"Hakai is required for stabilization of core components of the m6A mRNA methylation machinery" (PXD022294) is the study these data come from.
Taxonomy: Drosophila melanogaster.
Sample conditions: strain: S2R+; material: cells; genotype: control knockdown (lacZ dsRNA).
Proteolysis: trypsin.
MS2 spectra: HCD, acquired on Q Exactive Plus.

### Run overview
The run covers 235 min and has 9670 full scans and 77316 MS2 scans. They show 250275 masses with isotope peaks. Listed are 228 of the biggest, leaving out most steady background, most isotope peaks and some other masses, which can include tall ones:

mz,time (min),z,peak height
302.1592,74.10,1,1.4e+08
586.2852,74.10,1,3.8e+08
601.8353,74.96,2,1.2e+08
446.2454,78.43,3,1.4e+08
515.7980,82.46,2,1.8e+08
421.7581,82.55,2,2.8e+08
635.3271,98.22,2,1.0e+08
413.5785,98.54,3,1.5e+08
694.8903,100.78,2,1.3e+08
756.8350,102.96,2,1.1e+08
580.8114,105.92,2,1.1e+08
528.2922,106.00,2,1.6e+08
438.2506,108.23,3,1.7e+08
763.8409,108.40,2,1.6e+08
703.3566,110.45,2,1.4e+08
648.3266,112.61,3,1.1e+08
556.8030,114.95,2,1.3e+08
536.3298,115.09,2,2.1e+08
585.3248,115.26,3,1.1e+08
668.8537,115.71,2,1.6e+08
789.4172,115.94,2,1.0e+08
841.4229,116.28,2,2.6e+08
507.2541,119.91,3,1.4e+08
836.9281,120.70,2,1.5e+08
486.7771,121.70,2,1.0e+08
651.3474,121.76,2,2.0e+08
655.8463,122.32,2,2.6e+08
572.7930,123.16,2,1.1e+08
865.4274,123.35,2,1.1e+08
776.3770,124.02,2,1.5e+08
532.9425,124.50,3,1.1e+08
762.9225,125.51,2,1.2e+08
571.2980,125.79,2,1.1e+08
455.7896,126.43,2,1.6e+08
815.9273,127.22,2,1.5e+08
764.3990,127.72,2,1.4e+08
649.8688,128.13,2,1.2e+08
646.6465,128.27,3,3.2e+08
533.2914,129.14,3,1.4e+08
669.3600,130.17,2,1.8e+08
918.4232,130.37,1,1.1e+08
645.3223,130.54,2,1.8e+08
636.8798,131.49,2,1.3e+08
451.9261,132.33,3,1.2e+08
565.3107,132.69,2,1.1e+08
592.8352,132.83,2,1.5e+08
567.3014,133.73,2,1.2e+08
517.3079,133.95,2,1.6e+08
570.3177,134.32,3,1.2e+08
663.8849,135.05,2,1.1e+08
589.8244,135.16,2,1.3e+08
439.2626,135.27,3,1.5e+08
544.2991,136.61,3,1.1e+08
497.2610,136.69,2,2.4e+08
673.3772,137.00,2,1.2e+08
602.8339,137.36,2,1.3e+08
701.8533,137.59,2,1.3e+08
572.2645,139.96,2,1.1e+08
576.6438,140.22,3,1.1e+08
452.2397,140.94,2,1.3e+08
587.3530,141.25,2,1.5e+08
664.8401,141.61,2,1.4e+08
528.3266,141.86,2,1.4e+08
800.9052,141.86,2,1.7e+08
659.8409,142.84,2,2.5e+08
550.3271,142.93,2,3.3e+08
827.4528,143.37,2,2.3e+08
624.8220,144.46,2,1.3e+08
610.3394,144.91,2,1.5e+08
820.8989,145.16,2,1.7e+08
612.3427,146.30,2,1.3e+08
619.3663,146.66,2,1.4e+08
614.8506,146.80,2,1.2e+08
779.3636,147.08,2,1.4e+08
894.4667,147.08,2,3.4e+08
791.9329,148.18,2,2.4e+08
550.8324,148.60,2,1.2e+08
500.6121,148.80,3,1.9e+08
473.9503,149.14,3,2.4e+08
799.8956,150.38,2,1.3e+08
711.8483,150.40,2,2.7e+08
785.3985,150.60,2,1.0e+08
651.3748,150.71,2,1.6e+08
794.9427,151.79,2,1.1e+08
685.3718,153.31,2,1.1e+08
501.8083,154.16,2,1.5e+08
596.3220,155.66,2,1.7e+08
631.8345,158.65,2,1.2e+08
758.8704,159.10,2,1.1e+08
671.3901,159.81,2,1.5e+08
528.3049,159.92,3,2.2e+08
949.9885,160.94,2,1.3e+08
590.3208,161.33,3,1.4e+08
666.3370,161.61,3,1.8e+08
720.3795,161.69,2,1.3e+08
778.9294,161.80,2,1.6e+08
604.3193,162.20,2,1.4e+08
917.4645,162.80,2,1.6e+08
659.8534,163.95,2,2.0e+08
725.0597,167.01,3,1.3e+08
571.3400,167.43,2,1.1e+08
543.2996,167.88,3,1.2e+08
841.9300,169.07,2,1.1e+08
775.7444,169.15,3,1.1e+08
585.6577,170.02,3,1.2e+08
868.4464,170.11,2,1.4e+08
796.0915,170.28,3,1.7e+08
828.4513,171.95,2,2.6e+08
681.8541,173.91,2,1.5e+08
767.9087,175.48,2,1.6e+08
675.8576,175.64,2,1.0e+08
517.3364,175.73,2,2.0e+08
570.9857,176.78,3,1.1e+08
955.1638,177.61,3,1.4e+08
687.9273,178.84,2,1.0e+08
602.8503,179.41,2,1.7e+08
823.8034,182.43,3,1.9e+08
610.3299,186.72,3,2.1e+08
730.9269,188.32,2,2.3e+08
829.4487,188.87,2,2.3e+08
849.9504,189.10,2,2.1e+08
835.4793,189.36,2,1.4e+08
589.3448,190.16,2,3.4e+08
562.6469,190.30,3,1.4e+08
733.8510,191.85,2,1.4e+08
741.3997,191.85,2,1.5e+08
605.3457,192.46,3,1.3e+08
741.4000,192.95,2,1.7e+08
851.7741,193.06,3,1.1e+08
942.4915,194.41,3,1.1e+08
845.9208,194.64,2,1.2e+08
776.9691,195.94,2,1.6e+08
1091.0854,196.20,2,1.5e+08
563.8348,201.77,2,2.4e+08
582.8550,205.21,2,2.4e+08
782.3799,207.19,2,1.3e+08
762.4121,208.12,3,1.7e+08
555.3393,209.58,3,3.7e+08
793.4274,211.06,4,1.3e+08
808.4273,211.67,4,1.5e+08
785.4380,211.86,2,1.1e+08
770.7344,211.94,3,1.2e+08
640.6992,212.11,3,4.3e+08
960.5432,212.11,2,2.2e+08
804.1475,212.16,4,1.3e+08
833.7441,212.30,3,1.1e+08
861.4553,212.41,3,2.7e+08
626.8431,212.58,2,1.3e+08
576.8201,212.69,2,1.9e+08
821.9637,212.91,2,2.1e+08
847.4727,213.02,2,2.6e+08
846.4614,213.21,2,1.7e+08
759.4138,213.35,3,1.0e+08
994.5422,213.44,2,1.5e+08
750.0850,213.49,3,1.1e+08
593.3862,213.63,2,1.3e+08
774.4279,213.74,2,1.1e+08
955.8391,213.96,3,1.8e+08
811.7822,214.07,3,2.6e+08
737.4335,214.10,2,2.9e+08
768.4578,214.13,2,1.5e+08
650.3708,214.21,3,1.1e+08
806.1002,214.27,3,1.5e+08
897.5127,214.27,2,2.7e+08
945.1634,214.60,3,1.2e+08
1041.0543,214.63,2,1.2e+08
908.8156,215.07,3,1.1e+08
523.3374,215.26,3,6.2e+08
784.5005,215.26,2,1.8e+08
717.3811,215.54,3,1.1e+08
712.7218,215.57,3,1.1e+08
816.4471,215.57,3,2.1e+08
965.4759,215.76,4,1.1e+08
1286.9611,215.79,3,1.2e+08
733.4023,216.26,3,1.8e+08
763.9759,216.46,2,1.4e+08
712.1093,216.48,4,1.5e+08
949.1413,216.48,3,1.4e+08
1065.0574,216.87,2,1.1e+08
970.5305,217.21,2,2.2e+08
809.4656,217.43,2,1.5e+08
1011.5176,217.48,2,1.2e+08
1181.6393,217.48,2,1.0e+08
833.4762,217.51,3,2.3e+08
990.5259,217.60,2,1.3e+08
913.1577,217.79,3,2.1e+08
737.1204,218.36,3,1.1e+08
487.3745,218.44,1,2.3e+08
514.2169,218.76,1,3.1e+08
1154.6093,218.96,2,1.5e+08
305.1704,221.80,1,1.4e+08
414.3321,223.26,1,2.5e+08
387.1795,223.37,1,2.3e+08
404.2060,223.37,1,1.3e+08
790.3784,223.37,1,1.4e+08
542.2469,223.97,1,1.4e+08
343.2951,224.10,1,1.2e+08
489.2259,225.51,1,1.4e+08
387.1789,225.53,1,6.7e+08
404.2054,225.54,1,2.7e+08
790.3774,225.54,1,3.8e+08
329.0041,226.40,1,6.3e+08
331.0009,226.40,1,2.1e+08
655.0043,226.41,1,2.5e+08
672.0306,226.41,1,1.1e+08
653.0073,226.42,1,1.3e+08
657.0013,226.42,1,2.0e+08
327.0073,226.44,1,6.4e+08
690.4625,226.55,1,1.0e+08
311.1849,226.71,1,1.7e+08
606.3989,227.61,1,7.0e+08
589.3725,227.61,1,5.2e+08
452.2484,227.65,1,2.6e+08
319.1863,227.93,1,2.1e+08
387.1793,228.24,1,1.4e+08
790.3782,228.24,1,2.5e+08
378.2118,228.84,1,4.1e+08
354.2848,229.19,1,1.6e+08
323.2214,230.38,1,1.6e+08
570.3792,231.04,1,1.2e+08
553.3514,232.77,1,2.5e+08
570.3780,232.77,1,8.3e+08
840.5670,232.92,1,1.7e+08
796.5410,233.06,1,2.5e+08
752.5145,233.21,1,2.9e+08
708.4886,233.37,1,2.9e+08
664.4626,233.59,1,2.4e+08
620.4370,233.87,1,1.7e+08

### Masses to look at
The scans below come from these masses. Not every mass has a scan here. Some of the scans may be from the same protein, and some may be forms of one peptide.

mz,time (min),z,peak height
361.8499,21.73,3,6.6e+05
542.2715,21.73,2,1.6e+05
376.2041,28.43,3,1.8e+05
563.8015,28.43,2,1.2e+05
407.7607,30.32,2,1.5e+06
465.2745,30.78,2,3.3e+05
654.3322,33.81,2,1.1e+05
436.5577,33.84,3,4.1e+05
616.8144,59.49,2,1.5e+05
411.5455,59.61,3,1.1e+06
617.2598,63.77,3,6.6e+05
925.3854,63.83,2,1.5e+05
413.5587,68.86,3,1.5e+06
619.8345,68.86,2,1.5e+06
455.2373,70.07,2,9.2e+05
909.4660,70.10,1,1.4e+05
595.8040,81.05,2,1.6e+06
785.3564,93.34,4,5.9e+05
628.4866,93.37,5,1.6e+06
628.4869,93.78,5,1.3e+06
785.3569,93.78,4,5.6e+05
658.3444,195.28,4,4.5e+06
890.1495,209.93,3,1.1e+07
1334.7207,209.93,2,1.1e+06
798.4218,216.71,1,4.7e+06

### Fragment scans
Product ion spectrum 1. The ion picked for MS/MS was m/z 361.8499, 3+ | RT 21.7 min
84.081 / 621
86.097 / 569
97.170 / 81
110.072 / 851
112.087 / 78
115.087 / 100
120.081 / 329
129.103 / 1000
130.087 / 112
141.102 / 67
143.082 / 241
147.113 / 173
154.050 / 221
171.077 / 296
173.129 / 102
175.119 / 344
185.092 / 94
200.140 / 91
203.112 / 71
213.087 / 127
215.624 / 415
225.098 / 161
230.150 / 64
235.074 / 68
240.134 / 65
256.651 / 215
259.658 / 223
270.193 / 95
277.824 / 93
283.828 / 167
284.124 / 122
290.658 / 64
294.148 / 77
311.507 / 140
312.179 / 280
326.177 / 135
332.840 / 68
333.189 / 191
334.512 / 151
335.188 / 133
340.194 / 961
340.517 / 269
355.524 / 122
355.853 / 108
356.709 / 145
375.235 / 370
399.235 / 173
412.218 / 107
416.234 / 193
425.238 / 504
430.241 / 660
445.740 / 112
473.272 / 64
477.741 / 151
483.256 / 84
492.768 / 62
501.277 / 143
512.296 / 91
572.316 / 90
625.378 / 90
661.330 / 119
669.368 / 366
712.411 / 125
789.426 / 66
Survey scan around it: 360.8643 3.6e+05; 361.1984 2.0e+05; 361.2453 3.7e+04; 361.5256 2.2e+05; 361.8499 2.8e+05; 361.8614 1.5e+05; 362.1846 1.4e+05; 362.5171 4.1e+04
Proposed peptides:
1. SM(+15.99)HSLHSLR: 0.99
Protein: Calcium-transporting ATPase (PMCA, Q59DP9)
Annotated peaks: 175.119 [y1], 375.235 [y3], 512.296 [y4], 256.651 [y4 2+], 625.378 [y5], 712.411 [y6], 356.709 [y6 2+], 425.238 [y7 2+], 283.828 [y7 3+], 332.840 [y8 3+], 235.074 [b2], 270.193 [y2-H2O], 416.234 [y7-H2O 2+], 171.077 [b2-CH4SO], 340.517 [prec-CH4SO 3+], 86.097 [L/I immonium], 110.072 [H immonium], 112.087 [R-NH3 immonium]

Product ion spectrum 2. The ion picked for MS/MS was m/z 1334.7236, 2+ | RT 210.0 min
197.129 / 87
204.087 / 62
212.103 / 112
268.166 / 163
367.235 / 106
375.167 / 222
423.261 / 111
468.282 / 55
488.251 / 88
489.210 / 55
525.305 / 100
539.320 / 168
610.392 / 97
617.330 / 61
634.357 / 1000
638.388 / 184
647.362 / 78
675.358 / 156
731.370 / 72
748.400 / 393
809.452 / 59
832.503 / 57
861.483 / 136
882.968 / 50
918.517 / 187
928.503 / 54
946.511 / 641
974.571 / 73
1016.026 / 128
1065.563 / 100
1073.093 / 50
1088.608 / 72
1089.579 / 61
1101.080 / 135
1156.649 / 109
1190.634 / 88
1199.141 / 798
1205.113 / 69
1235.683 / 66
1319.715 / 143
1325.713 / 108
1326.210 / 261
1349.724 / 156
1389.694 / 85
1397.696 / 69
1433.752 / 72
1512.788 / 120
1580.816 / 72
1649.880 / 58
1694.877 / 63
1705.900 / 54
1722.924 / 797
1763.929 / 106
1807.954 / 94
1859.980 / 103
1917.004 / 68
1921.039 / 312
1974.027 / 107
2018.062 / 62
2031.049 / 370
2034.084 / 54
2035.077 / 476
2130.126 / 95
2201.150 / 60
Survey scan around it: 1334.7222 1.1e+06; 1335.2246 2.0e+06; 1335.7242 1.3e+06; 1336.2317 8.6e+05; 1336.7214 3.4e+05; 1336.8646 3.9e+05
Proposed peptides:
1. TGIPVAVGGGHPLYNFNLLNPNYIK: 0.90
Protein: Calcium-transporting ATPase (PMCA, Q59DP9)
Annotated peaks: 423.261 [y3], 634.357 [y5], 748.400 [y6], 861.483 [y7], 974.571 [y8], 1088.608 [y9], 1235.683 [y10], 1349.724 [y11], 1512.788 [y12], 1722.924 [y14], 1859.980 [y15], 1917.004 [y16], 1974.027 [y17], 2031.049 [y18], 1016.026 [y18 2+], 2130.126 [y19], 1065.563 [y19 2+], 2201.150 [y20], 1101.080 [y20 2+], 1199.141 [y22 2+], 468.282 [b5], 539.320 [b6], 638.388 [b7], 809.452 [b10], 946.511 [b11], 1156.649 [b13], 1319.715 [b14], 1433.752 [b15], 1580.816 [b16], 1694.877 [b17], 1807.954 [b18], 1921.039 [b19], 2035.077 [b20], 1205.113 [b23 2+], 617.330 [y5-NH3], 731.370 [y6-NH3], 1705.900 [y14-NH3], 1190.634 [y22-NH3 2+], 928.503 [b11-H2O], 2018.062 [b20-NH3], 610.392 [a7], 918.517 [a11], 1325.713 [prec-H2O 2+], 1326.210 [prec-NH3 2+], 197.129 [PV internal], 212.103 [NP internal], 268.166 [GIP internal], 367.235 [GIPV internal], 375.167 [PNY internal], 488.251 [PLYN internal], 489.210 [NPNY internal]

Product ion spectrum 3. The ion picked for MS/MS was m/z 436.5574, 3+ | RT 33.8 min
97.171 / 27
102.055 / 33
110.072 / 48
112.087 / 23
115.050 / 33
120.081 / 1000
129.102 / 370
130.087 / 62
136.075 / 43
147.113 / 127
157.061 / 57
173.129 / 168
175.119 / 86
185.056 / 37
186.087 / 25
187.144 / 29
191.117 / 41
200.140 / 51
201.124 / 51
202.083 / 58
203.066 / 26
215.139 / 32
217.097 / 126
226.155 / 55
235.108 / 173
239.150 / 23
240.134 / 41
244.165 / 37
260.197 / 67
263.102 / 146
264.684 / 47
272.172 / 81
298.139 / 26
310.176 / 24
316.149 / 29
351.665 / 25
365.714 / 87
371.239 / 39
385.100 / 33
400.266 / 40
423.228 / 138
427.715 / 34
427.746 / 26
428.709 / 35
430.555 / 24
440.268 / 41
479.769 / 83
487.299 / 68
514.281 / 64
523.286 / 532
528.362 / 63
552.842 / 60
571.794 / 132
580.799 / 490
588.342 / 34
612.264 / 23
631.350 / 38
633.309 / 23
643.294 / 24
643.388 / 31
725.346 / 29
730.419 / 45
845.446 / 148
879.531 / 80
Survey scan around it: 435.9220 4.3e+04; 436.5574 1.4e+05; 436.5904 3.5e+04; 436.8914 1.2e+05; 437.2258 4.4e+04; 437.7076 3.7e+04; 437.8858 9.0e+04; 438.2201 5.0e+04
Proposed peptides:
1. FDSIDSDKKPR: 0.99
Protein: Calcium-transporting ATPase (PMCA, Q59DP9)
Annotated peaks: 175.119 [y1], 272.172 [y2], 400.266 [y3], 528.362 [y4], 264.684 [y4 2+], 643.388 [y5], 730.419 [y6], 365.714 [y6 2+], 845.446 [y7], 423.228 [y7 2+], 479.769 [y8 2+], 523.286 [y9 2+], 580.799 [y10 2+], 263.102 [b2], 514.281 [y9-H2O 2+], 571.794 [y10-H2O 2+], 235.108 [a2], 430.555 [prec-H2O 3+], 173.129 [SI-CO internal], 185.056 [DS-H2O internal], 201.124 [SI internal], 203.066 [DS internal], 226.155 [KP internal], 298.139 [DSI-H2O internal], 316.149 [DSI internal], 112.087 [R-NH3 immonium], 120.081 [F immonium]

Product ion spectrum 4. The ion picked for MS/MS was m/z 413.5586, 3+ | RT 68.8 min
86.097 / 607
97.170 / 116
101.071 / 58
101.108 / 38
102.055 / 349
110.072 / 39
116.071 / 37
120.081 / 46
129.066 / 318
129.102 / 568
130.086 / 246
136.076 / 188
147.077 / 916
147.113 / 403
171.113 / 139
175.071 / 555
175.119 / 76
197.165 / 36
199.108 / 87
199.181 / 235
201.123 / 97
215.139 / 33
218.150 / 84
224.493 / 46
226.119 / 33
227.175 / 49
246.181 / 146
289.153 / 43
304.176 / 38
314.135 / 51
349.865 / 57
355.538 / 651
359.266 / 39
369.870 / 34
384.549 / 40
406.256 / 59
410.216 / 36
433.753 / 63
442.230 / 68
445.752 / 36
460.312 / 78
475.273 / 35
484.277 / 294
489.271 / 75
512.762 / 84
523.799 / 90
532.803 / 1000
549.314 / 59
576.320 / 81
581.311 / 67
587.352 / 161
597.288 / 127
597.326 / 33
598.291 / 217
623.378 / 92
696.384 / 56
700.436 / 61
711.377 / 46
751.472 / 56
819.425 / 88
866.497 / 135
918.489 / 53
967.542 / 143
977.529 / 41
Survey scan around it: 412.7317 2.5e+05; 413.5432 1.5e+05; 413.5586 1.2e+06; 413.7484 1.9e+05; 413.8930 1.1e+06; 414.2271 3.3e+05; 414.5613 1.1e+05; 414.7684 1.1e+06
Proposed peptides:
1. SSPTDKYTLVK: 0.99
Protein: Calcium-transporting ATPase (PMCA, Q59DP9)
Annotated peaks: 147.113 [y1], 246.181 [y2], 359.266 [y3], 460.312 [y4], 623.378 [y5], 751.472 [y6], 866.497 [y7], 433.753 [y7 2+], 967.542 [y8], 484.277 [y8 2+], 532.803 [y9 2+], 355.538 [y9 3+], 576.320 [y10 2+], 384.549 [y10 3+], 175.071 [b2], 129.102 [y1-H2O], 130.086 [y1-NH3], 475.273 [y8-H2O 2+], 523.799 [y9-H2O 2+], 147.077 [a2], 171.113 [PT-CO internal], 199.108 [PT internal], 215.139 [TL internal], 314.135 [PTD internal], 442.230 [PTDK internal], 86.097 [L/I immonium], 101.108 [K immonium], 136.076 [Y immonium]

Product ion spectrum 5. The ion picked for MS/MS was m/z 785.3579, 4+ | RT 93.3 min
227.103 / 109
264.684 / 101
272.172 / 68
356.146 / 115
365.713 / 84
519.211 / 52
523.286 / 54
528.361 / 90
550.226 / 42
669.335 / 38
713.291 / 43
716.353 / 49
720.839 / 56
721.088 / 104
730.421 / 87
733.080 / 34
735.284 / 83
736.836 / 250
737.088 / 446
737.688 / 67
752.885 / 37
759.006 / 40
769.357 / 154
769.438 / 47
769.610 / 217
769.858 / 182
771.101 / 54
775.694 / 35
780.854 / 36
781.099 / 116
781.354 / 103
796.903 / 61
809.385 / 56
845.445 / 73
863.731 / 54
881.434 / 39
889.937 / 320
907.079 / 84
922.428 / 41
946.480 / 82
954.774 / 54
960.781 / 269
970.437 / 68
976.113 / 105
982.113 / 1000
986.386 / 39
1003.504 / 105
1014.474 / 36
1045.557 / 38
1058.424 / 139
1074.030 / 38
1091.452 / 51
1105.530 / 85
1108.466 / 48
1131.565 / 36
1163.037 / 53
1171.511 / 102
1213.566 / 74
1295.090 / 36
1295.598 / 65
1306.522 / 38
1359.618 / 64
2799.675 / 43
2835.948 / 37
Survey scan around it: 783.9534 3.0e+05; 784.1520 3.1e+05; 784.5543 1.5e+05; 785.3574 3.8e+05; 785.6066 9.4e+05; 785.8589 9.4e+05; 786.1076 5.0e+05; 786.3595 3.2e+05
Relative to scan 3, this peptide measures about 1830.75 Da heavier. Shared peaks include that scan's y2, y4, y4 2+, y6, y6 2+, y7 and y9 2+.
Proposed peptides:
1. GHPEEYTDGM(+15.99)NLGEERFDSIDSDKKPR: 0.99
Protein: Calcium-transporting ATPase (PMCA, Q59DP9)
Annotated peaks: 272.172 [y2], 528.361 [y4], 264.684 [y4 2+], 730.421 [y6], 365.713 [y6 2+], 845.445 [y7], 1045.557 [y9], 523.286 [y9 2+], 796.903 [y13 2+], 889.937 [y15 2+], 946.480 [y16 2+], 1003.504 [y17 2+], 669.335 [y17 3+], 1105.530 [y19 2+], 1163.037 [y20 2+], 775.694 [y20 3+], 1213.566 [y21 2+], 809.385 [y21 3+], 1295.090 [y22 2+], 863.731 [y22 3+], 1359.618 [y23 2+], 982.113 [y25 3+], 736.836 [y25 4+], 771.101 [y26 4+], 550.226 [b5], 713.291 [b6], 986.386 [b9], 769.357 [prec-CH4SO 4+], 780.854 [prec-H2O 4+], 781.099 [prec-NH3 4+], 227.103 [PE internal], 356.146 [PEE internal], 519.211 [PEEY internal], 735.284 [PEEYTD internal], 737.088 [y25 4+ isotope], 769.610 [prec-CH4SO 4+ isotope], 769.858 [prec-CH4SO 4+ 2nd isotope], 781.354 [prec-NH3 4+ isotope], 1295.598 [y22 2+ isotope]

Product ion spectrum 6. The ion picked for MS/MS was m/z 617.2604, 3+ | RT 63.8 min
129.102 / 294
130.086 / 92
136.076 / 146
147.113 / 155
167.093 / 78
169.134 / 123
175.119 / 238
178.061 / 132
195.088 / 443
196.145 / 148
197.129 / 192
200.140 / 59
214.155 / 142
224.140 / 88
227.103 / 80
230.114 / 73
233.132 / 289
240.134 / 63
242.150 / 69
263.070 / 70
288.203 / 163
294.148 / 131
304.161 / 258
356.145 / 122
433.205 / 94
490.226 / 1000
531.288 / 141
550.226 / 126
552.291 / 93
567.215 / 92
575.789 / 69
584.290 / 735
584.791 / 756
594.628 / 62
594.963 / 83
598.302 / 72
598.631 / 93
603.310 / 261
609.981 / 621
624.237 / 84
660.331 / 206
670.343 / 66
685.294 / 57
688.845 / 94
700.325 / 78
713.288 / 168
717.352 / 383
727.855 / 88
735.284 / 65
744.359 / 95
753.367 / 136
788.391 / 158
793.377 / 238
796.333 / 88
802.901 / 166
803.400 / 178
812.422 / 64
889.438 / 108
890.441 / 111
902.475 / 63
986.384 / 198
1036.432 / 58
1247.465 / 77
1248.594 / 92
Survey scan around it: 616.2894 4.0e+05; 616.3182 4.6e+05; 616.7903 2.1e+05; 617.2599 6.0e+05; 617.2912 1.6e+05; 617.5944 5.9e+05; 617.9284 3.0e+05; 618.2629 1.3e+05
Compared with scan 5, the neutral mass is about 1288.64 Da lighter. Recurring here: that scan's b5, b6 and b9.
Proposed peptides:
1. GHPEEYTDGM(+15.99)NLGEER: 0.99
Protein: Calcium-transporting ATPase (PMCA, Q59DP9)
Annotated peaks: 175.119 [y1], 304.161 [y2], 433.205 [y3], 490.226 [y4], 603.310 [y5], 717.352 [y6], 1036.432 [y9], 195.088 [b2], 550.226 [b5], 713.288 [b6], 986.384 [b9], 567.215 [b10 2+], 1247.465 [b11], 624.237 [b11 2+], 700.325 [y6-NH3], 796.333 [b7-H2O], 167.093 [a2], 685.294 [a6], 356.145 [PEE internal], 735.284 [PEEYTD internal], 136.076 [Y immonium]

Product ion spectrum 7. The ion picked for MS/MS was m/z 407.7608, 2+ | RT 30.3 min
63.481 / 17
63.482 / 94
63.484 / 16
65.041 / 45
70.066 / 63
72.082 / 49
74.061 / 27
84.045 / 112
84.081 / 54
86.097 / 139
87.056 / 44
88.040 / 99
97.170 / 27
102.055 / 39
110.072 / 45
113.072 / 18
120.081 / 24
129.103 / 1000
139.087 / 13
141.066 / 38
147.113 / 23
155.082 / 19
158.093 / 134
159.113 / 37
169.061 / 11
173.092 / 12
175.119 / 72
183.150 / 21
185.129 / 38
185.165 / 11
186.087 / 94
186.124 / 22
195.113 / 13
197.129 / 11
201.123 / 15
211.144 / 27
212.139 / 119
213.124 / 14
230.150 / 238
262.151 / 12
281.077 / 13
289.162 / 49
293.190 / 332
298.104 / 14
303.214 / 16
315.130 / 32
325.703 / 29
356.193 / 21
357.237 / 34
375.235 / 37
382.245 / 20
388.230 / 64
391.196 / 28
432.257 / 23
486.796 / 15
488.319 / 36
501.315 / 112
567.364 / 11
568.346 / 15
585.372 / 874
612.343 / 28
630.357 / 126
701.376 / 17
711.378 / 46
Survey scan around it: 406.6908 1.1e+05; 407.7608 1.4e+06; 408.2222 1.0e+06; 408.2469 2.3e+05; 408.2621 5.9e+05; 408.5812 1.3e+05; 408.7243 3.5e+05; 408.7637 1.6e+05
Proposed peptides:
1. TKPLISR: 0.99
Protein: Calcium-transporting ATPase (PMCA, Q59DP9)
Annotated peaks: 175.119 [y1], 262.151 [y2], 375.235 [y3], 488.319 [y4], 585.372 [y5], 293.190 [y5 2+], 357.237 [y6 2+], 230.150 [b2], 158.093 [y1-NH3], 567.364 [y5-H2O], 568.346 [y5-NH3], 212.139 [b2-H2O], 213.124 [b2-NH3], 74.061 [a1], 183.150 [PL-CO internal], 201.123 [IS internal], 211.144 [PL internal], 70.066 [P immonium], 84.081 [K-NH3 immonium], 86.097 [L/I immonium]

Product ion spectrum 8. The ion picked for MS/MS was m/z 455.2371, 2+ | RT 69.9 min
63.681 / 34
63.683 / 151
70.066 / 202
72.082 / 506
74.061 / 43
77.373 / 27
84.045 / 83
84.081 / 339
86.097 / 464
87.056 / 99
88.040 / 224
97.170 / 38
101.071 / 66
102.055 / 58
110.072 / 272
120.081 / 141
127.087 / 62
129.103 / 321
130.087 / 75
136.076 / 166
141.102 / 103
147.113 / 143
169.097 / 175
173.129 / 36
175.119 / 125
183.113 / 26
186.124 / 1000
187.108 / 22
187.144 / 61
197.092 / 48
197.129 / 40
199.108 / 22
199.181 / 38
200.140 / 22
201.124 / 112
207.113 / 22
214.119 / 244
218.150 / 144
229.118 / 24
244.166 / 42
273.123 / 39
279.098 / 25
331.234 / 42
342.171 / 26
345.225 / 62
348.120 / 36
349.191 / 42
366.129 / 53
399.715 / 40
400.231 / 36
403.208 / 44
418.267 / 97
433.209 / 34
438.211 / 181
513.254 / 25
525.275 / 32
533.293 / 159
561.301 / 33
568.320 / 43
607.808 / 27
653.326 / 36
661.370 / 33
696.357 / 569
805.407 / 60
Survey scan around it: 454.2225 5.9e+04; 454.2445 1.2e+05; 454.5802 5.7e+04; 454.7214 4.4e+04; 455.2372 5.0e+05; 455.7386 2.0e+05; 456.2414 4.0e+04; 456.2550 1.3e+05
Proposed peptides:
1. NVYDSIAK: 0.99
Protein: Calcium-transporting ATPase (PMCA, Q59DP9)
Annotated peaks: 147.113 [y1], 218.150 [y2], 331.234 [y3], 418.267 [y4], 533.293 [y5], 696.357 [y6], 214.119 [b2], 129.103 [y1-H2O], 130.087 [y1-NH3], 200.140 [y2-H2O], 201.124 [y2-NH3], 197.092 [b2-NH3], 87.056 [a1], 186.124 [a2], 349.191 [a3], 279.098 [YD internal], 348.120 [YDS-H2O internal], 366.129 [YDS internal], 72.082 [V immonium], 84.081 [K-NH3 immonium], 86.097 [L/I immonium], 88.040 [D immonium], 136.076 [Y immonium]

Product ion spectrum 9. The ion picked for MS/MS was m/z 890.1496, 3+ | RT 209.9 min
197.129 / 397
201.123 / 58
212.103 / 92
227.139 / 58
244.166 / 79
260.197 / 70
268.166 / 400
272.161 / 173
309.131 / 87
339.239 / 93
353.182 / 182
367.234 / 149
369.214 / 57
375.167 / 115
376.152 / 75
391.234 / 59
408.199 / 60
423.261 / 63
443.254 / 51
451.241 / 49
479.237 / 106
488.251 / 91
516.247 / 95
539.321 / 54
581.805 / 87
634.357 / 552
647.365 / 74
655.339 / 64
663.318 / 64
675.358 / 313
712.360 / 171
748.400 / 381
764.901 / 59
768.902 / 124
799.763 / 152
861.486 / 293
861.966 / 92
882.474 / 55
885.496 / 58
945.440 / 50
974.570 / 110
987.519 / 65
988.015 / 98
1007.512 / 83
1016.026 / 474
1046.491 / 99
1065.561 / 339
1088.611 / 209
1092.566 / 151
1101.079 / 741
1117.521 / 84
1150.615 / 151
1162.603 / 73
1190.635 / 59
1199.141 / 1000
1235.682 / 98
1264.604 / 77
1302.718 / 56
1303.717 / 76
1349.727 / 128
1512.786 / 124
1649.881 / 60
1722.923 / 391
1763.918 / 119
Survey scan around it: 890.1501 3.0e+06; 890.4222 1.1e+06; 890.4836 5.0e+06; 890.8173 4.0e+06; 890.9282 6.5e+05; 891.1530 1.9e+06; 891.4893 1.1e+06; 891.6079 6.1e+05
The same neutral mass as scan 2, at another charge and at about the same time. Recurring here: that scan's y10, y11, y12, y14, y18 2+, y19 2+, y20 2+ and y22 2+.
Proposed peptides:
1. TGIPVAVGGGHPLYNFNLLNPNYIK: 0.99
Protein: Calcium-transporting ATPase (PMCA, Q59DP9)
Annotated peaks: 260.197 [y2], 423.261 [y3], 634.357 [y5], 748.400 [y6], 861.486 [y7], 974.570 [y8], 1088.611 [y9], 1235.682 [y10], 1349.727 [y11], 675.358 [y11 2+], 1512.786 [y12], 1722.923 [y14], 861.966 [y14 2+], 987.519 [y17 2+], 1016.026 [y18 2+], 1065.561 [y19 2+], 1101.079 [y20 2+], 1150.615 [y21 2+], 1199.141 [y22 2+], 799.763 [y22 3+], 272.161 [b3], 369.214 [b4], 539.321 [b6], 1007.512 [y18-NH3 2+], 1092.566 [y20-NH3 2+], 1190.635 [y22-NH3 2+], 244.166 [a3], 197.129 [PV internal], 212.103 [NP internal], 268.166 [GIP internal], 309.131 [GGGH internal], 367.234 [GIPV internal], 375.167 [PNY internal], 488.251 [PLYN internal], 988.015 [y17 2+ isotope]

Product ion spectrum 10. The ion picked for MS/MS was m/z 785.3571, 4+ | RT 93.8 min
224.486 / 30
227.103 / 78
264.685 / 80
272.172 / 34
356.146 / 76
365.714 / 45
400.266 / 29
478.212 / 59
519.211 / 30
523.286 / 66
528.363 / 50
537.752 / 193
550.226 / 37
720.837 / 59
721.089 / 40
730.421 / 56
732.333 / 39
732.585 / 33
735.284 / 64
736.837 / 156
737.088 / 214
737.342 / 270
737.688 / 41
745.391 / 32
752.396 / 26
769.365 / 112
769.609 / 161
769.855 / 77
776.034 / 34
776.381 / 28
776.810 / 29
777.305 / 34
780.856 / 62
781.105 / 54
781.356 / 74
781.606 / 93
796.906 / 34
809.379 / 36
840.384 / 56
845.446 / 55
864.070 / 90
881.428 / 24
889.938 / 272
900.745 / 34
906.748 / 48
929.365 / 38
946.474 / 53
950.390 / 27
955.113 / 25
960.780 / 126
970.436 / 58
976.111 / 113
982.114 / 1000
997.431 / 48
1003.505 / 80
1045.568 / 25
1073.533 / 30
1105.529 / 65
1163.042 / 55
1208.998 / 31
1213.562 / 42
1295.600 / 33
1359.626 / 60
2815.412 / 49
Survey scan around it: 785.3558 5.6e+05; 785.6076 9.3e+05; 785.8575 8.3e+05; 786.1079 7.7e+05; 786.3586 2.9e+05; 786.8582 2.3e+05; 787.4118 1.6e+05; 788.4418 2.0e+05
The same precursor as scan 5 and at about the same time. Recurring here: scan 5's y17 2+, y19 2+, y20 2+, y21 2+, y21 3+, y23 2+, y25 3+ and y25 4+.
Proposed peptides:
1. GHPEEYTDGM(+15.99)NLGEERFDSIDSDKKPR: 0.99
Protein: Calcium-transporting ATPase (PMCA, Q59DP9)
Annotated peaks: 272.172 [y2], 400.266 [y3], 528.363 [y4], 264.685 [y4 2+], 730.421 [y6], 365.714 [y6 2+], 845.446 [y7], 1045.568 [y9], 523.286 [y9 2+], 796.906 [y13 2+], 889.938 [y15 2+], 946.474 [y16 2+], 1003.505 [y17 2+], 1105.529 [y19 2+], 1163.042 [y20 2+], 1213.562 [y21 2+], 809.379 [y21 3+], 1359.626 [y23 2+], 906.748 [y23 3+], 982.114 [y25 3+], 736.837 [y25 4+], 550.226 [b5], 929.365 [b8], 881.428 [y15-NH3 2+], 1073.533 [y19-CH4SO 2+], 780.856 [prec-H2O 4+], 781.105 [prec-NH3 4+], 227.103 [PE internal], 356.146 [PEE internal], 519.211 [PEEY internal], 735.284 [PEEYTD internal], 737.088 [y25 4+ isotope], 737.342 [y25 4+ 2nd isotope], 781.356 [prec-NH3 4+ isotope], 781.606 [prec-NH3 4+ 2nd isotope]

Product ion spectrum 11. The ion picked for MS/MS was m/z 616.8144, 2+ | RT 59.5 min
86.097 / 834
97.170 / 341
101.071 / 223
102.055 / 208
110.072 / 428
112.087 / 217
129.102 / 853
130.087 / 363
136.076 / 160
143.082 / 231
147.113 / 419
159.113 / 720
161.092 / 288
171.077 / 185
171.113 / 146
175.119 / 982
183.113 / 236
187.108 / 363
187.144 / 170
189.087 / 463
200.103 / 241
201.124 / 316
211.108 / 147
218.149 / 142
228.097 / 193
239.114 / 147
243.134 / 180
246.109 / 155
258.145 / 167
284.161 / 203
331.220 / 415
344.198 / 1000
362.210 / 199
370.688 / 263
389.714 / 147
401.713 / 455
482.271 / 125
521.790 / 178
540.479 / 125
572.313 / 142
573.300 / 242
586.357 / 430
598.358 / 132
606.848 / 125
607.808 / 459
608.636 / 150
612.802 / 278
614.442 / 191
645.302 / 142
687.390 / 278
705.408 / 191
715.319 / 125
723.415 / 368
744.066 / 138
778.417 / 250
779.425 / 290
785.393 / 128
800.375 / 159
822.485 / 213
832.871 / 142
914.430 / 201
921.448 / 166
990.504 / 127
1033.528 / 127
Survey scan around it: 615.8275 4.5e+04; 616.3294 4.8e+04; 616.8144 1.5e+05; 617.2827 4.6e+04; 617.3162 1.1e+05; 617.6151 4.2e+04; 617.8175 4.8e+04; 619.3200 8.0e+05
Proposed peptides:
1. STLEDLNERR: 0.99
Protein: Calcium-transporting ATPase (PMCA, Q59DP9)
Annotated peaks: 175.119 [y1], 331.220 [y2], 687.390 [y5], 344.198 [y5 2+], 401.713 [y6 2+], 573.300 [y9 2+], 189.087 [b2], 785.393 [y6-NH3], 914.430 [y7-NH3], 171.077 [b2-H2O], 284.161 [b3-H2O], 161.092 [a2], 607.808 [prec-H2O 2+], 86.097 [L/I immonium], 102.055 [E immonium], 112.087 [R-NH3 immonium]

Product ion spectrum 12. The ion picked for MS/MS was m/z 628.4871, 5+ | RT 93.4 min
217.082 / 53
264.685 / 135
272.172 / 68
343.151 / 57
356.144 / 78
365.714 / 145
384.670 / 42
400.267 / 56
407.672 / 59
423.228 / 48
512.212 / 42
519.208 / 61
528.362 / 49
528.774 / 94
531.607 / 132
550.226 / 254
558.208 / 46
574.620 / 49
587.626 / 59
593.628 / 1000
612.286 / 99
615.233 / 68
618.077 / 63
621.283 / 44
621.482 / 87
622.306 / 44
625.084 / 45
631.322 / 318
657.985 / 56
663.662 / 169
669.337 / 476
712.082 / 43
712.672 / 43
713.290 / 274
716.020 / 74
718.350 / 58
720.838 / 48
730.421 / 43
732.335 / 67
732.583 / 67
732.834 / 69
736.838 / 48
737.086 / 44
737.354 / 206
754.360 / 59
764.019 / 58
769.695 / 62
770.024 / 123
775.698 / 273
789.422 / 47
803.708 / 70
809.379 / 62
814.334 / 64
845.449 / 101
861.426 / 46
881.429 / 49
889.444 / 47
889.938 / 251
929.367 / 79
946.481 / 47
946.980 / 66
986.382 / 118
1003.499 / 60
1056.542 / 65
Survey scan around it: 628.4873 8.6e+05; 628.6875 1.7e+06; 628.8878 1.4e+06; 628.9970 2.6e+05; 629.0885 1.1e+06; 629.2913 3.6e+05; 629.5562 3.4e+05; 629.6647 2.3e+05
Same neutral mass as scan 10, in a different charge state and at about the same time. The peaks in common include that scan's y4 2+, y6, y6 2+, y7, y15 2+, y16 2+, y17 2+ and y21 3+.
Proposed peptides:
1. GHPEEYTDGM(+15.99)NLGEERFDSIDSDKKPR: 0.99
Protein: Calcium-transporting ATPase (PMCA, Q59DP9)
Annotated peaks: 272.172 [y2], 400.267 [y3], 528.362 [y4], 264.685 [y4 2+], 730.421 [y6], 365.714 [y6 2+], 845.449 [y7], 423.228 [y7 2+], 531.607 [y13 3+], 861.426 [y14 2+], 574.620 [y14 3+], 889.938 [y15 2+], 593.628 [y15 3+], 946.481 [y16 2+], 631.322 [y16 3+], 1003.499 [y17 2+], 669.337 [y17 3+], 718.350 [y18 3+], 737.354 [y19 3+], 775.698 [y20 3+], 809.379 [y21 3+], 550.226 [b5], 713.290 [b6], 814.334 [b7], 407.672 [b7 2+], 929.367 [b8], 986.382 [b9], 881.429 [y15-NH3 2+], 558.208 [b10-H2O 2+], 615.233 [b11-H2O 2+], 625.084 [prec-NH3 5+], 217.082 [TD internal], 356.144 [PEE internal], 519.208 [PEEY internal], 946.980 [y16 2+ isotope]

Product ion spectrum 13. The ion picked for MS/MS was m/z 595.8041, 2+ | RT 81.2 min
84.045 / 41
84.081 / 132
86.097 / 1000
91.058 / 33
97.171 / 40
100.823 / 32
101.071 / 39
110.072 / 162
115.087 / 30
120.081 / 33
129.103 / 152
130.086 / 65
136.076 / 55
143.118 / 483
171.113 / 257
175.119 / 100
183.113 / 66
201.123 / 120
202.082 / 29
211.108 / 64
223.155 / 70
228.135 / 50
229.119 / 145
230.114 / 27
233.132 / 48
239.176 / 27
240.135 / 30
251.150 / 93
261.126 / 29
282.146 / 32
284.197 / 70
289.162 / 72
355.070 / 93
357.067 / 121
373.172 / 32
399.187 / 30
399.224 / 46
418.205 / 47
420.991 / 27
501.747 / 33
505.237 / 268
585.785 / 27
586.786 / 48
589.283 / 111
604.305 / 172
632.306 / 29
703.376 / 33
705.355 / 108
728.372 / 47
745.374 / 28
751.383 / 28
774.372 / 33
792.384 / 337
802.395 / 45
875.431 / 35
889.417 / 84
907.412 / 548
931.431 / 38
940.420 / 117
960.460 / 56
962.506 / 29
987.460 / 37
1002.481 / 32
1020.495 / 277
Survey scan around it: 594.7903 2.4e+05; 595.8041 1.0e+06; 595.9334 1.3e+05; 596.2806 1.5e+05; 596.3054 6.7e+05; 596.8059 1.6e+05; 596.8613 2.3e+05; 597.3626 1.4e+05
Proposed peptides:
1. GIIDSTVSENR: 0.99
Protein: Calcium-transporting ATPase (PMCA, Q59DP9)
Annotated peaks: 175.119 [y1], 289.162 [y2], 418.205 [y3], 505.237 [y4], 604.305 [y5], 705.355 [y6], 792.384 [y7], 907.412 [y8], 1020.495 [y9], 171.113 [b2], 284.197 [b3], 399.224 [b4], 774.372 [y7-H2O], 1002.481 [y9-H2O], 501.747 [y9-H2O 2+], 143.118 [a2], 183.113 [TV-H2O internal], 201.123 [TV internal], 229.119 [ID internal], 84.045 [E-H2O immonium], 86.097 [L/I immonium]

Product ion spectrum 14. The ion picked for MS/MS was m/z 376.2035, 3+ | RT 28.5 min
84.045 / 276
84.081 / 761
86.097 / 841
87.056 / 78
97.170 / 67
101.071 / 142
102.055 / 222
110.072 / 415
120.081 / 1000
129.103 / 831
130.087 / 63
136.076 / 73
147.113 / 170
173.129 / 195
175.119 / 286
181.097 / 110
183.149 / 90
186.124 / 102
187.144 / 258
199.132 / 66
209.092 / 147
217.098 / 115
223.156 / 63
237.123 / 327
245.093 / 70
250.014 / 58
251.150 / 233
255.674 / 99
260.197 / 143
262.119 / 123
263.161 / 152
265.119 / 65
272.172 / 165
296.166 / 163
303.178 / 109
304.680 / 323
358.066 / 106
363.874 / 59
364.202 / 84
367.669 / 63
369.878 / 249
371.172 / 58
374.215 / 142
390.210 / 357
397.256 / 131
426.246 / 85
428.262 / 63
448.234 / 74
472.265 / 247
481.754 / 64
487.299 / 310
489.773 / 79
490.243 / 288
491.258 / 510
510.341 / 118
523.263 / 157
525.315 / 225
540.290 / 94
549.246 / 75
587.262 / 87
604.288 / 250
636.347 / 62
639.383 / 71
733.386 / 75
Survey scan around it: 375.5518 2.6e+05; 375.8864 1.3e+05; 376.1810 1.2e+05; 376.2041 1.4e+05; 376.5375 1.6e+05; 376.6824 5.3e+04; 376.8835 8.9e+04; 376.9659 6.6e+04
Proposed peptides:
1. TLHNGLTSQR: 0.99
Protein: Calcium-transporting ATPase (PMCA, Q59DP9)
Annotated peaks: 175.119 [y1], 303.178 [y2], 390.210 [y3], 491.258 [y4], 523.263 [b5], 636.347 [b6], 448.234 [b4-H2O], 187.144 [a2], 84.045 [Q-NH3 immonium], 86.097 [L/I immonium], 87.056 [N immonium], 101.071 [Q immonium], 110.072 [H immonium]

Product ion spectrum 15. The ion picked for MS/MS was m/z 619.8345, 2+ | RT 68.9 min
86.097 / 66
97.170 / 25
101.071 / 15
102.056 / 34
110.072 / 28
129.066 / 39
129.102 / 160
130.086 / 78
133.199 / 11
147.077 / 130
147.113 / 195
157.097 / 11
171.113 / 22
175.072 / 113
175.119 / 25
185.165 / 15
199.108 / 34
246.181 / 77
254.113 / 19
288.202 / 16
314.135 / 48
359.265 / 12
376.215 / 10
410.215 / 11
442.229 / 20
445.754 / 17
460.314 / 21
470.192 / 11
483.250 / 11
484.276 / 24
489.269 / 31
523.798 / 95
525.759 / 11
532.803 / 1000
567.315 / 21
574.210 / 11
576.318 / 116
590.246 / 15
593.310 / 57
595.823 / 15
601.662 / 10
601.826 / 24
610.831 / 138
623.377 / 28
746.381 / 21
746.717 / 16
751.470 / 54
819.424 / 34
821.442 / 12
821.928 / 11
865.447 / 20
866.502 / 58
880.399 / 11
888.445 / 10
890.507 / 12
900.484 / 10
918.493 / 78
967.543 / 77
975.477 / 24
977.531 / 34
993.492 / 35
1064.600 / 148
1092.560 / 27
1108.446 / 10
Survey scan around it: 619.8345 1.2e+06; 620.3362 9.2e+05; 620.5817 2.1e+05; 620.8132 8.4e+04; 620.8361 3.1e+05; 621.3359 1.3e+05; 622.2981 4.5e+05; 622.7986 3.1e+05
Same neutral mass as scan 4, at another charge and at about the same time. The peaks in common include scan 4's y4, y5, y6, y7, y8, y8 2+, y9 2+ and y10 2+.
Proposed peptides:
1. SSPTDKYTLVK: 0.99
Protein: Calcium-transporting ATPase (PMCA, Q59DP9)
Annotated peaks: 147.113 [y1], 246.181 [y2], 359.265 [y3], 460.314 [y4], 623.377 [y5], 751.470 [y6], 866.502 [y7], 967.543 [y8], 484.276 [y8 2+], 1064.600 [y9], 532.803 [y9 2+], 576.318 [y10 2+], 175.072 [b2], 880.399 [b8], 993.492 [b9], 1092.560 [b10], 129.102 [y1-H2O], 130.086 [y1-NH3], 523.798 [y9-H2O 2+], 567.315 [y10-H2O 2+], 254.113 [b3-H2O], 470.192 [b5-H2O], 975.477 [b9-H2O], 147.077 [a2], 610.831 [prec-H2O 2+], 171.113 [PT-CO internal], 199.108 [PT internal], 314.135 [PTD internal], 442.229 [PTDK internal], 86.097 [L/I immonium]

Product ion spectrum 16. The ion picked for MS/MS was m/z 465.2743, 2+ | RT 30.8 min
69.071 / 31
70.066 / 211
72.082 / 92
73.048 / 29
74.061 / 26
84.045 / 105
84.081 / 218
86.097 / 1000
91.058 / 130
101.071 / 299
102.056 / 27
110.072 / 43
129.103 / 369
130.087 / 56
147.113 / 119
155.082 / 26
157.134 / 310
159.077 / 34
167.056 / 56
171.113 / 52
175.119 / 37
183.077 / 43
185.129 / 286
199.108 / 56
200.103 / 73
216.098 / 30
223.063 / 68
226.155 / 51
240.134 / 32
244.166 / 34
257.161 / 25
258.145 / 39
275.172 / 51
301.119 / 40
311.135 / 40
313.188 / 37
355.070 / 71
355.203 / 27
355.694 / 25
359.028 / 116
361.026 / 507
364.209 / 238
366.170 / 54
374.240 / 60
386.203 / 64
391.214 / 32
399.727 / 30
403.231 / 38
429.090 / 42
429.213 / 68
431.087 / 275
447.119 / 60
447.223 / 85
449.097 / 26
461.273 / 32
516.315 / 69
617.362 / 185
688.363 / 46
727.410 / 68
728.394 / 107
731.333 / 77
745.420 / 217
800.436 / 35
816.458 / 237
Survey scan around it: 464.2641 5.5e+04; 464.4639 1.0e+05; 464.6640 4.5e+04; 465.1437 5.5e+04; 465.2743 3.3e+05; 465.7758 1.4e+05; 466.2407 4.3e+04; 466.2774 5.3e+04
Proposed peptides:
1. IAQTLQQK: 0.99
Protein: Calcium-transporting ATPase (PMCA, Q59DP9)
Annotated peaks: 147.113 [y1], 275.172 [y2], 403.231 [y3], 516.315 [y4], 617.362 [y5], 745.420 [y6], 816.458 [y7], 185.129 [b2], 313.188 [b3], 129.103 [y1-H2O], 130.087 [y1-NH3], 257.161 [y2-H2O], 258.145 [y2-NH3], 386.203 [y3-NH3], 727.410 [y6-H2O], 728.394 [y6-NH3], 364.209 [y6-H2O 2+], 399.727 [y7-H2O 2+], 157.134 [a2], 200.103 [AQ internal], 74.061 [T immonium], 84.045 [Q-NH3 immonium], 84.081 [K-NH3 immonium], 86.097 [L/I immonium], 101.071 [Q immonium]

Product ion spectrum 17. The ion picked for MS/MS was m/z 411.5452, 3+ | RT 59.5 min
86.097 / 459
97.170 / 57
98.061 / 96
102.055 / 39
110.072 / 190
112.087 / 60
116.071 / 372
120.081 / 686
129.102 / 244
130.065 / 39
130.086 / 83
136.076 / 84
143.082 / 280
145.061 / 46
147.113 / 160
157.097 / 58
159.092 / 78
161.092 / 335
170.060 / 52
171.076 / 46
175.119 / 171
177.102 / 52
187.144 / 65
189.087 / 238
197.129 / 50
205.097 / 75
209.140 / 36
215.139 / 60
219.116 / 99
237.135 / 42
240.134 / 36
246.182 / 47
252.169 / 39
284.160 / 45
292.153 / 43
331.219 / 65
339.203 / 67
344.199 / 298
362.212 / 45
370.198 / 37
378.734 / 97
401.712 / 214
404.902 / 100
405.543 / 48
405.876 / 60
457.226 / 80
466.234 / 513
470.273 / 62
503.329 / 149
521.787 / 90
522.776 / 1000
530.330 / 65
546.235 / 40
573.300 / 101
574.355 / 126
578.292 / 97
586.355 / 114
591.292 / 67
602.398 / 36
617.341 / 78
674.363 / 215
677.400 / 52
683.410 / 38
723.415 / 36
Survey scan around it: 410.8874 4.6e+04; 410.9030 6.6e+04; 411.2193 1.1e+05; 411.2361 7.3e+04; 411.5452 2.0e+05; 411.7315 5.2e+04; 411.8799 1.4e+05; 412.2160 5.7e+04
The same neutral mass as scan 11, in a different charge state and at about the same time. Recurring here: that scan's b2, y1, y2, y5 2+, y6 2+ and y9 2+.
Proposed peptides:
1. STLEDLNERR: 0.99
Protein: Calcium-transporting ATPase (PMCA, Q59DP9)
Annotated peaks: 175.119 [y1], 331.219 [y2], 344.199 [y5 2+], 401.712 [y6 2+], 466.234 [y7 2+], 522.776 [y8 2+], 573.300 [y9 2+], 189.087 [b2], 457.226 [y7-H2O 2+], 171.076 [b2-H2O], 284.160 [b3-H2O], 161.092 [a2], 405.543 [prec-H2O 3+], 187.144 [TL-CO internal], 197.129 [TL-H2O internal], 215.139 [TL internal], 86.097 [L/I immonium], 102.055 [E immonium], 112.087 [R-NH3 immonium], 405.876 [prec-H2O 3+ isotope]

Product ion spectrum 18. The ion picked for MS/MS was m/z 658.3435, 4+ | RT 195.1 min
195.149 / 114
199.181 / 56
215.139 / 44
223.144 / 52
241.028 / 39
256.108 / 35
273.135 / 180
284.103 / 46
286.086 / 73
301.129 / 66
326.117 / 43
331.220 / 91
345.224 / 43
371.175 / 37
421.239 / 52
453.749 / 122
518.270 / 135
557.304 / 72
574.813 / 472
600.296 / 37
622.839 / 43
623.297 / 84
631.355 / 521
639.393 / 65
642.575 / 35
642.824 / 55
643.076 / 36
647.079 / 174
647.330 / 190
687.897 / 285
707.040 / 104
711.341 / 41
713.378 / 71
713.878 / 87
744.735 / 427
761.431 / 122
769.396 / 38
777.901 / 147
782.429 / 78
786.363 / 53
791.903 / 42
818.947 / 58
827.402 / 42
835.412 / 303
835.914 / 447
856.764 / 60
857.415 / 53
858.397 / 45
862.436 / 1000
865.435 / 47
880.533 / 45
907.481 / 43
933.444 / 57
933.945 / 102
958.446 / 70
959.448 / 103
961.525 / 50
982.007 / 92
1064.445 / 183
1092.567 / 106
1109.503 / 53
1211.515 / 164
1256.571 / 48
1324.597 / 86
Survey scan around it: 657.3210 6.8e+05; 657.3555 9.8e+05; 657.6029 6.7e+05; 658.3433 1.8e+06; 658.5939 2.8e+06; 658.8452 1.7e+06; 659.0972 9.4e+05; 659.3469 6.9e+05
Proposed peptides:
1. C(+125.05)GILRPNDDFLILEGKEFNRR: 0.99
Protein: Calcium-transporting ATPase (PMCA, Q59DP9)
Annotated peaks: 331.220 [y2], 453.749 [y7 2+], 518.270 [y8 2+], 574.813 [y9 2+], 631.355 [y10 2+], 421.239 [y10 3+], 687.897 [y11 2+], 761.431 [y12 2+], 818.947 [y13 2+], 982.007 [y16 2+], 707.040 [y17 3+], 744.735 [y18 3+], 782.429 [y19 3+], 286.086 [b2], 1109.503 [b9], 1256.571 [b10], 622.839 [y10-NH3 2+], 371.175 [a3]

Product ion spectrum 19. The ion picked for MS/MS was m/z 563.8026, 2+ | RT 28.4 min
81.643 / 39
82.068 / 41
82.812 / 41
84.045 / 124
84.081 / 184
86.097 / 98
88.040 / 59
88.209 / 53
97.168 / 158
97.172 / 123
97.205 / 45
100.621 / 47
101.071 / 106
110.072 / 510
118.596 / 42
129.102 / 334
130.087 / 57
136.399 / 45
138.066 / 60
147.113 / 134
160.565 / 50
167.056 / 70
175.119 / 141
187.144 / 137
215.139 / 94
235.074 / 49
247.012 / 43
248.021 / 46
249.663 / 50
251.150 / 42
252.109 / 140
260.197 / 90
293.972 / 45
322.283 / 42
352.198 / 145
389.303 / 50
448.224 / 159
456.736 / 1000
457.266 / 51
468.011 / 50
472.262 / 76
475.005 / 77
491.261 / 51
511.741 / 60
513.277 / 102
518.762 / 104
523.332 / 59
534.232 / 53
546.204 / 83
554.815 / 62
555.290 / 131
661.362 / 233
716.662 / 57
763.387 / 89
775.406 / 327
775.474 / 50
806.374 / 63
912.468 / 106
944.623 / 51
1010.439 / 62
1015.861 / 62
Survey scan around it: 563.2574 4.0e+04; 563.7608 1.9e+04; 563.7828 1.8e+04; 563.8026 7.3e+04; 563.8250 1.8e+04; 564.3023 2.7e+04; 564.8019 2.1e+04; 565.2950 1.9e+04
Proposed peptides:
1. TLHNGLTSQR: 0.99
Protein: Calcium-transporting ATPase (PMCA, Q59DP9)
Annotated peaks: 175.119 [y1], 491.261 [y4], 661.362 [y6], 775.406 [y7], 912.468 [y8], 456.736 [y8 2+], 513.277 [y9 2+], 215.139 [b2], 352.198 [b3], 187.144 [a2], 555.290 [prec-NH3 2+], 251.150 [LH internal], 252.109 [HN internal], 84.045 [Q-NH3 immonium], 86.097 [L/I immonium], 101.071 [Q immonium], 110.072 [H immonium]

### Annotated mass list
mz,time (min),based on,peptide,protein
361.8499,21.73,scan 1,SM(+15.99)HSLHSLR,PMCA
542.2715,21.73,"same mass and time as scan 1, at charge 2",SM(+15.99)HSLHSLR,PMCA
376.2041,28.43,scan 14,TLHNGLTSQR,PMCA
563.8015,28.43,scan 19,TLHNGLTSQR,PMCA
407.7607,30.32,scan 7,TKPLISR,PMCA
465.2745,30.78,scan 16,IAQTLQQK,PMCA
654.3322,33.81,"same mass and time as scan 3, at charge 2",FDSIDSDKKPR,PMCA
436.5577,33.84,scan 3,FDSIDSDKKPR,PMCA
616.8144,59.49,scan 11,STLEDLNERR,PMCA
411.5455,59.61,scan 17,STLEDLNERR,PMCA
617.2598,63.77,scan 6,GHPEEYTDGM(+15.99)NLGEER,PMCA
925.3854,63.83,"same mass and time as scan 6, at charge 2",GHPEEYTDGM(+15.99)NLGEER,PMCA
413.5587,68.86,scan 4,SSPTDKYTLVK,PMCA
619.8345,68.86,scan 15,SSPTDKYTLVK,PMCA
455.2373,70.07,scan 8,NVYDSIAK,PMCA
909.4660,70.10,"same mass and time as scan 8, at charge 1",NVYDSIAK,PMCA
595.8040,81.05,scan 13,GIIDSTVSENR,PMCA
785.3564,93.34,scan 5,GHPEEYTDGM(+15.99)NLGEERFDSIDSDKKPR,PMCA
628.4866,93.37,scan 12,GHPEEYTDGM(+15.99)NLGEERFDSIDSDKKPR,PMCA
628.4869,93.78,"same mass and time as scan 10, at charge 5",GHPEEYTDGM(+15.99)NLGEERFDSIDSDKKPR,PMCA
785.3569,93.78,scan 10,GHPEEYTDGM(+15.99)NLGEERFDSIDSDKKPR,PMCA
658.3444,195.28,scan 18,C(+125.05)GILRPNDDFLILEGKEFNRR,PMCA
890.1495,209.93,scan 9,TGIPVAVGGGHPLYNFNLLNPNYIK,PMCA
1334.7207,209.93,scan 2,TGIPVAVGGGHPLYNFNLLNPNYIK,PMCA
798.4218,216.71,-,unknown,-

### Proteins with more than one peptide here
- Scans 1, 2, 3, 4, 5, 6, 7, 8, 9, 10, 11, 12, 13, 14, 15, 16, 17, 18 and 19: 13 peptides of Calcium-transporting ATPase (PMCA, Q59DP9). These scans cover residues 715-735, 761-782, 840-847, 913-919, 1068-1094, 1119-1137, 1141-1165, 1204-1213 and 1230-1237 of its 1255 residues.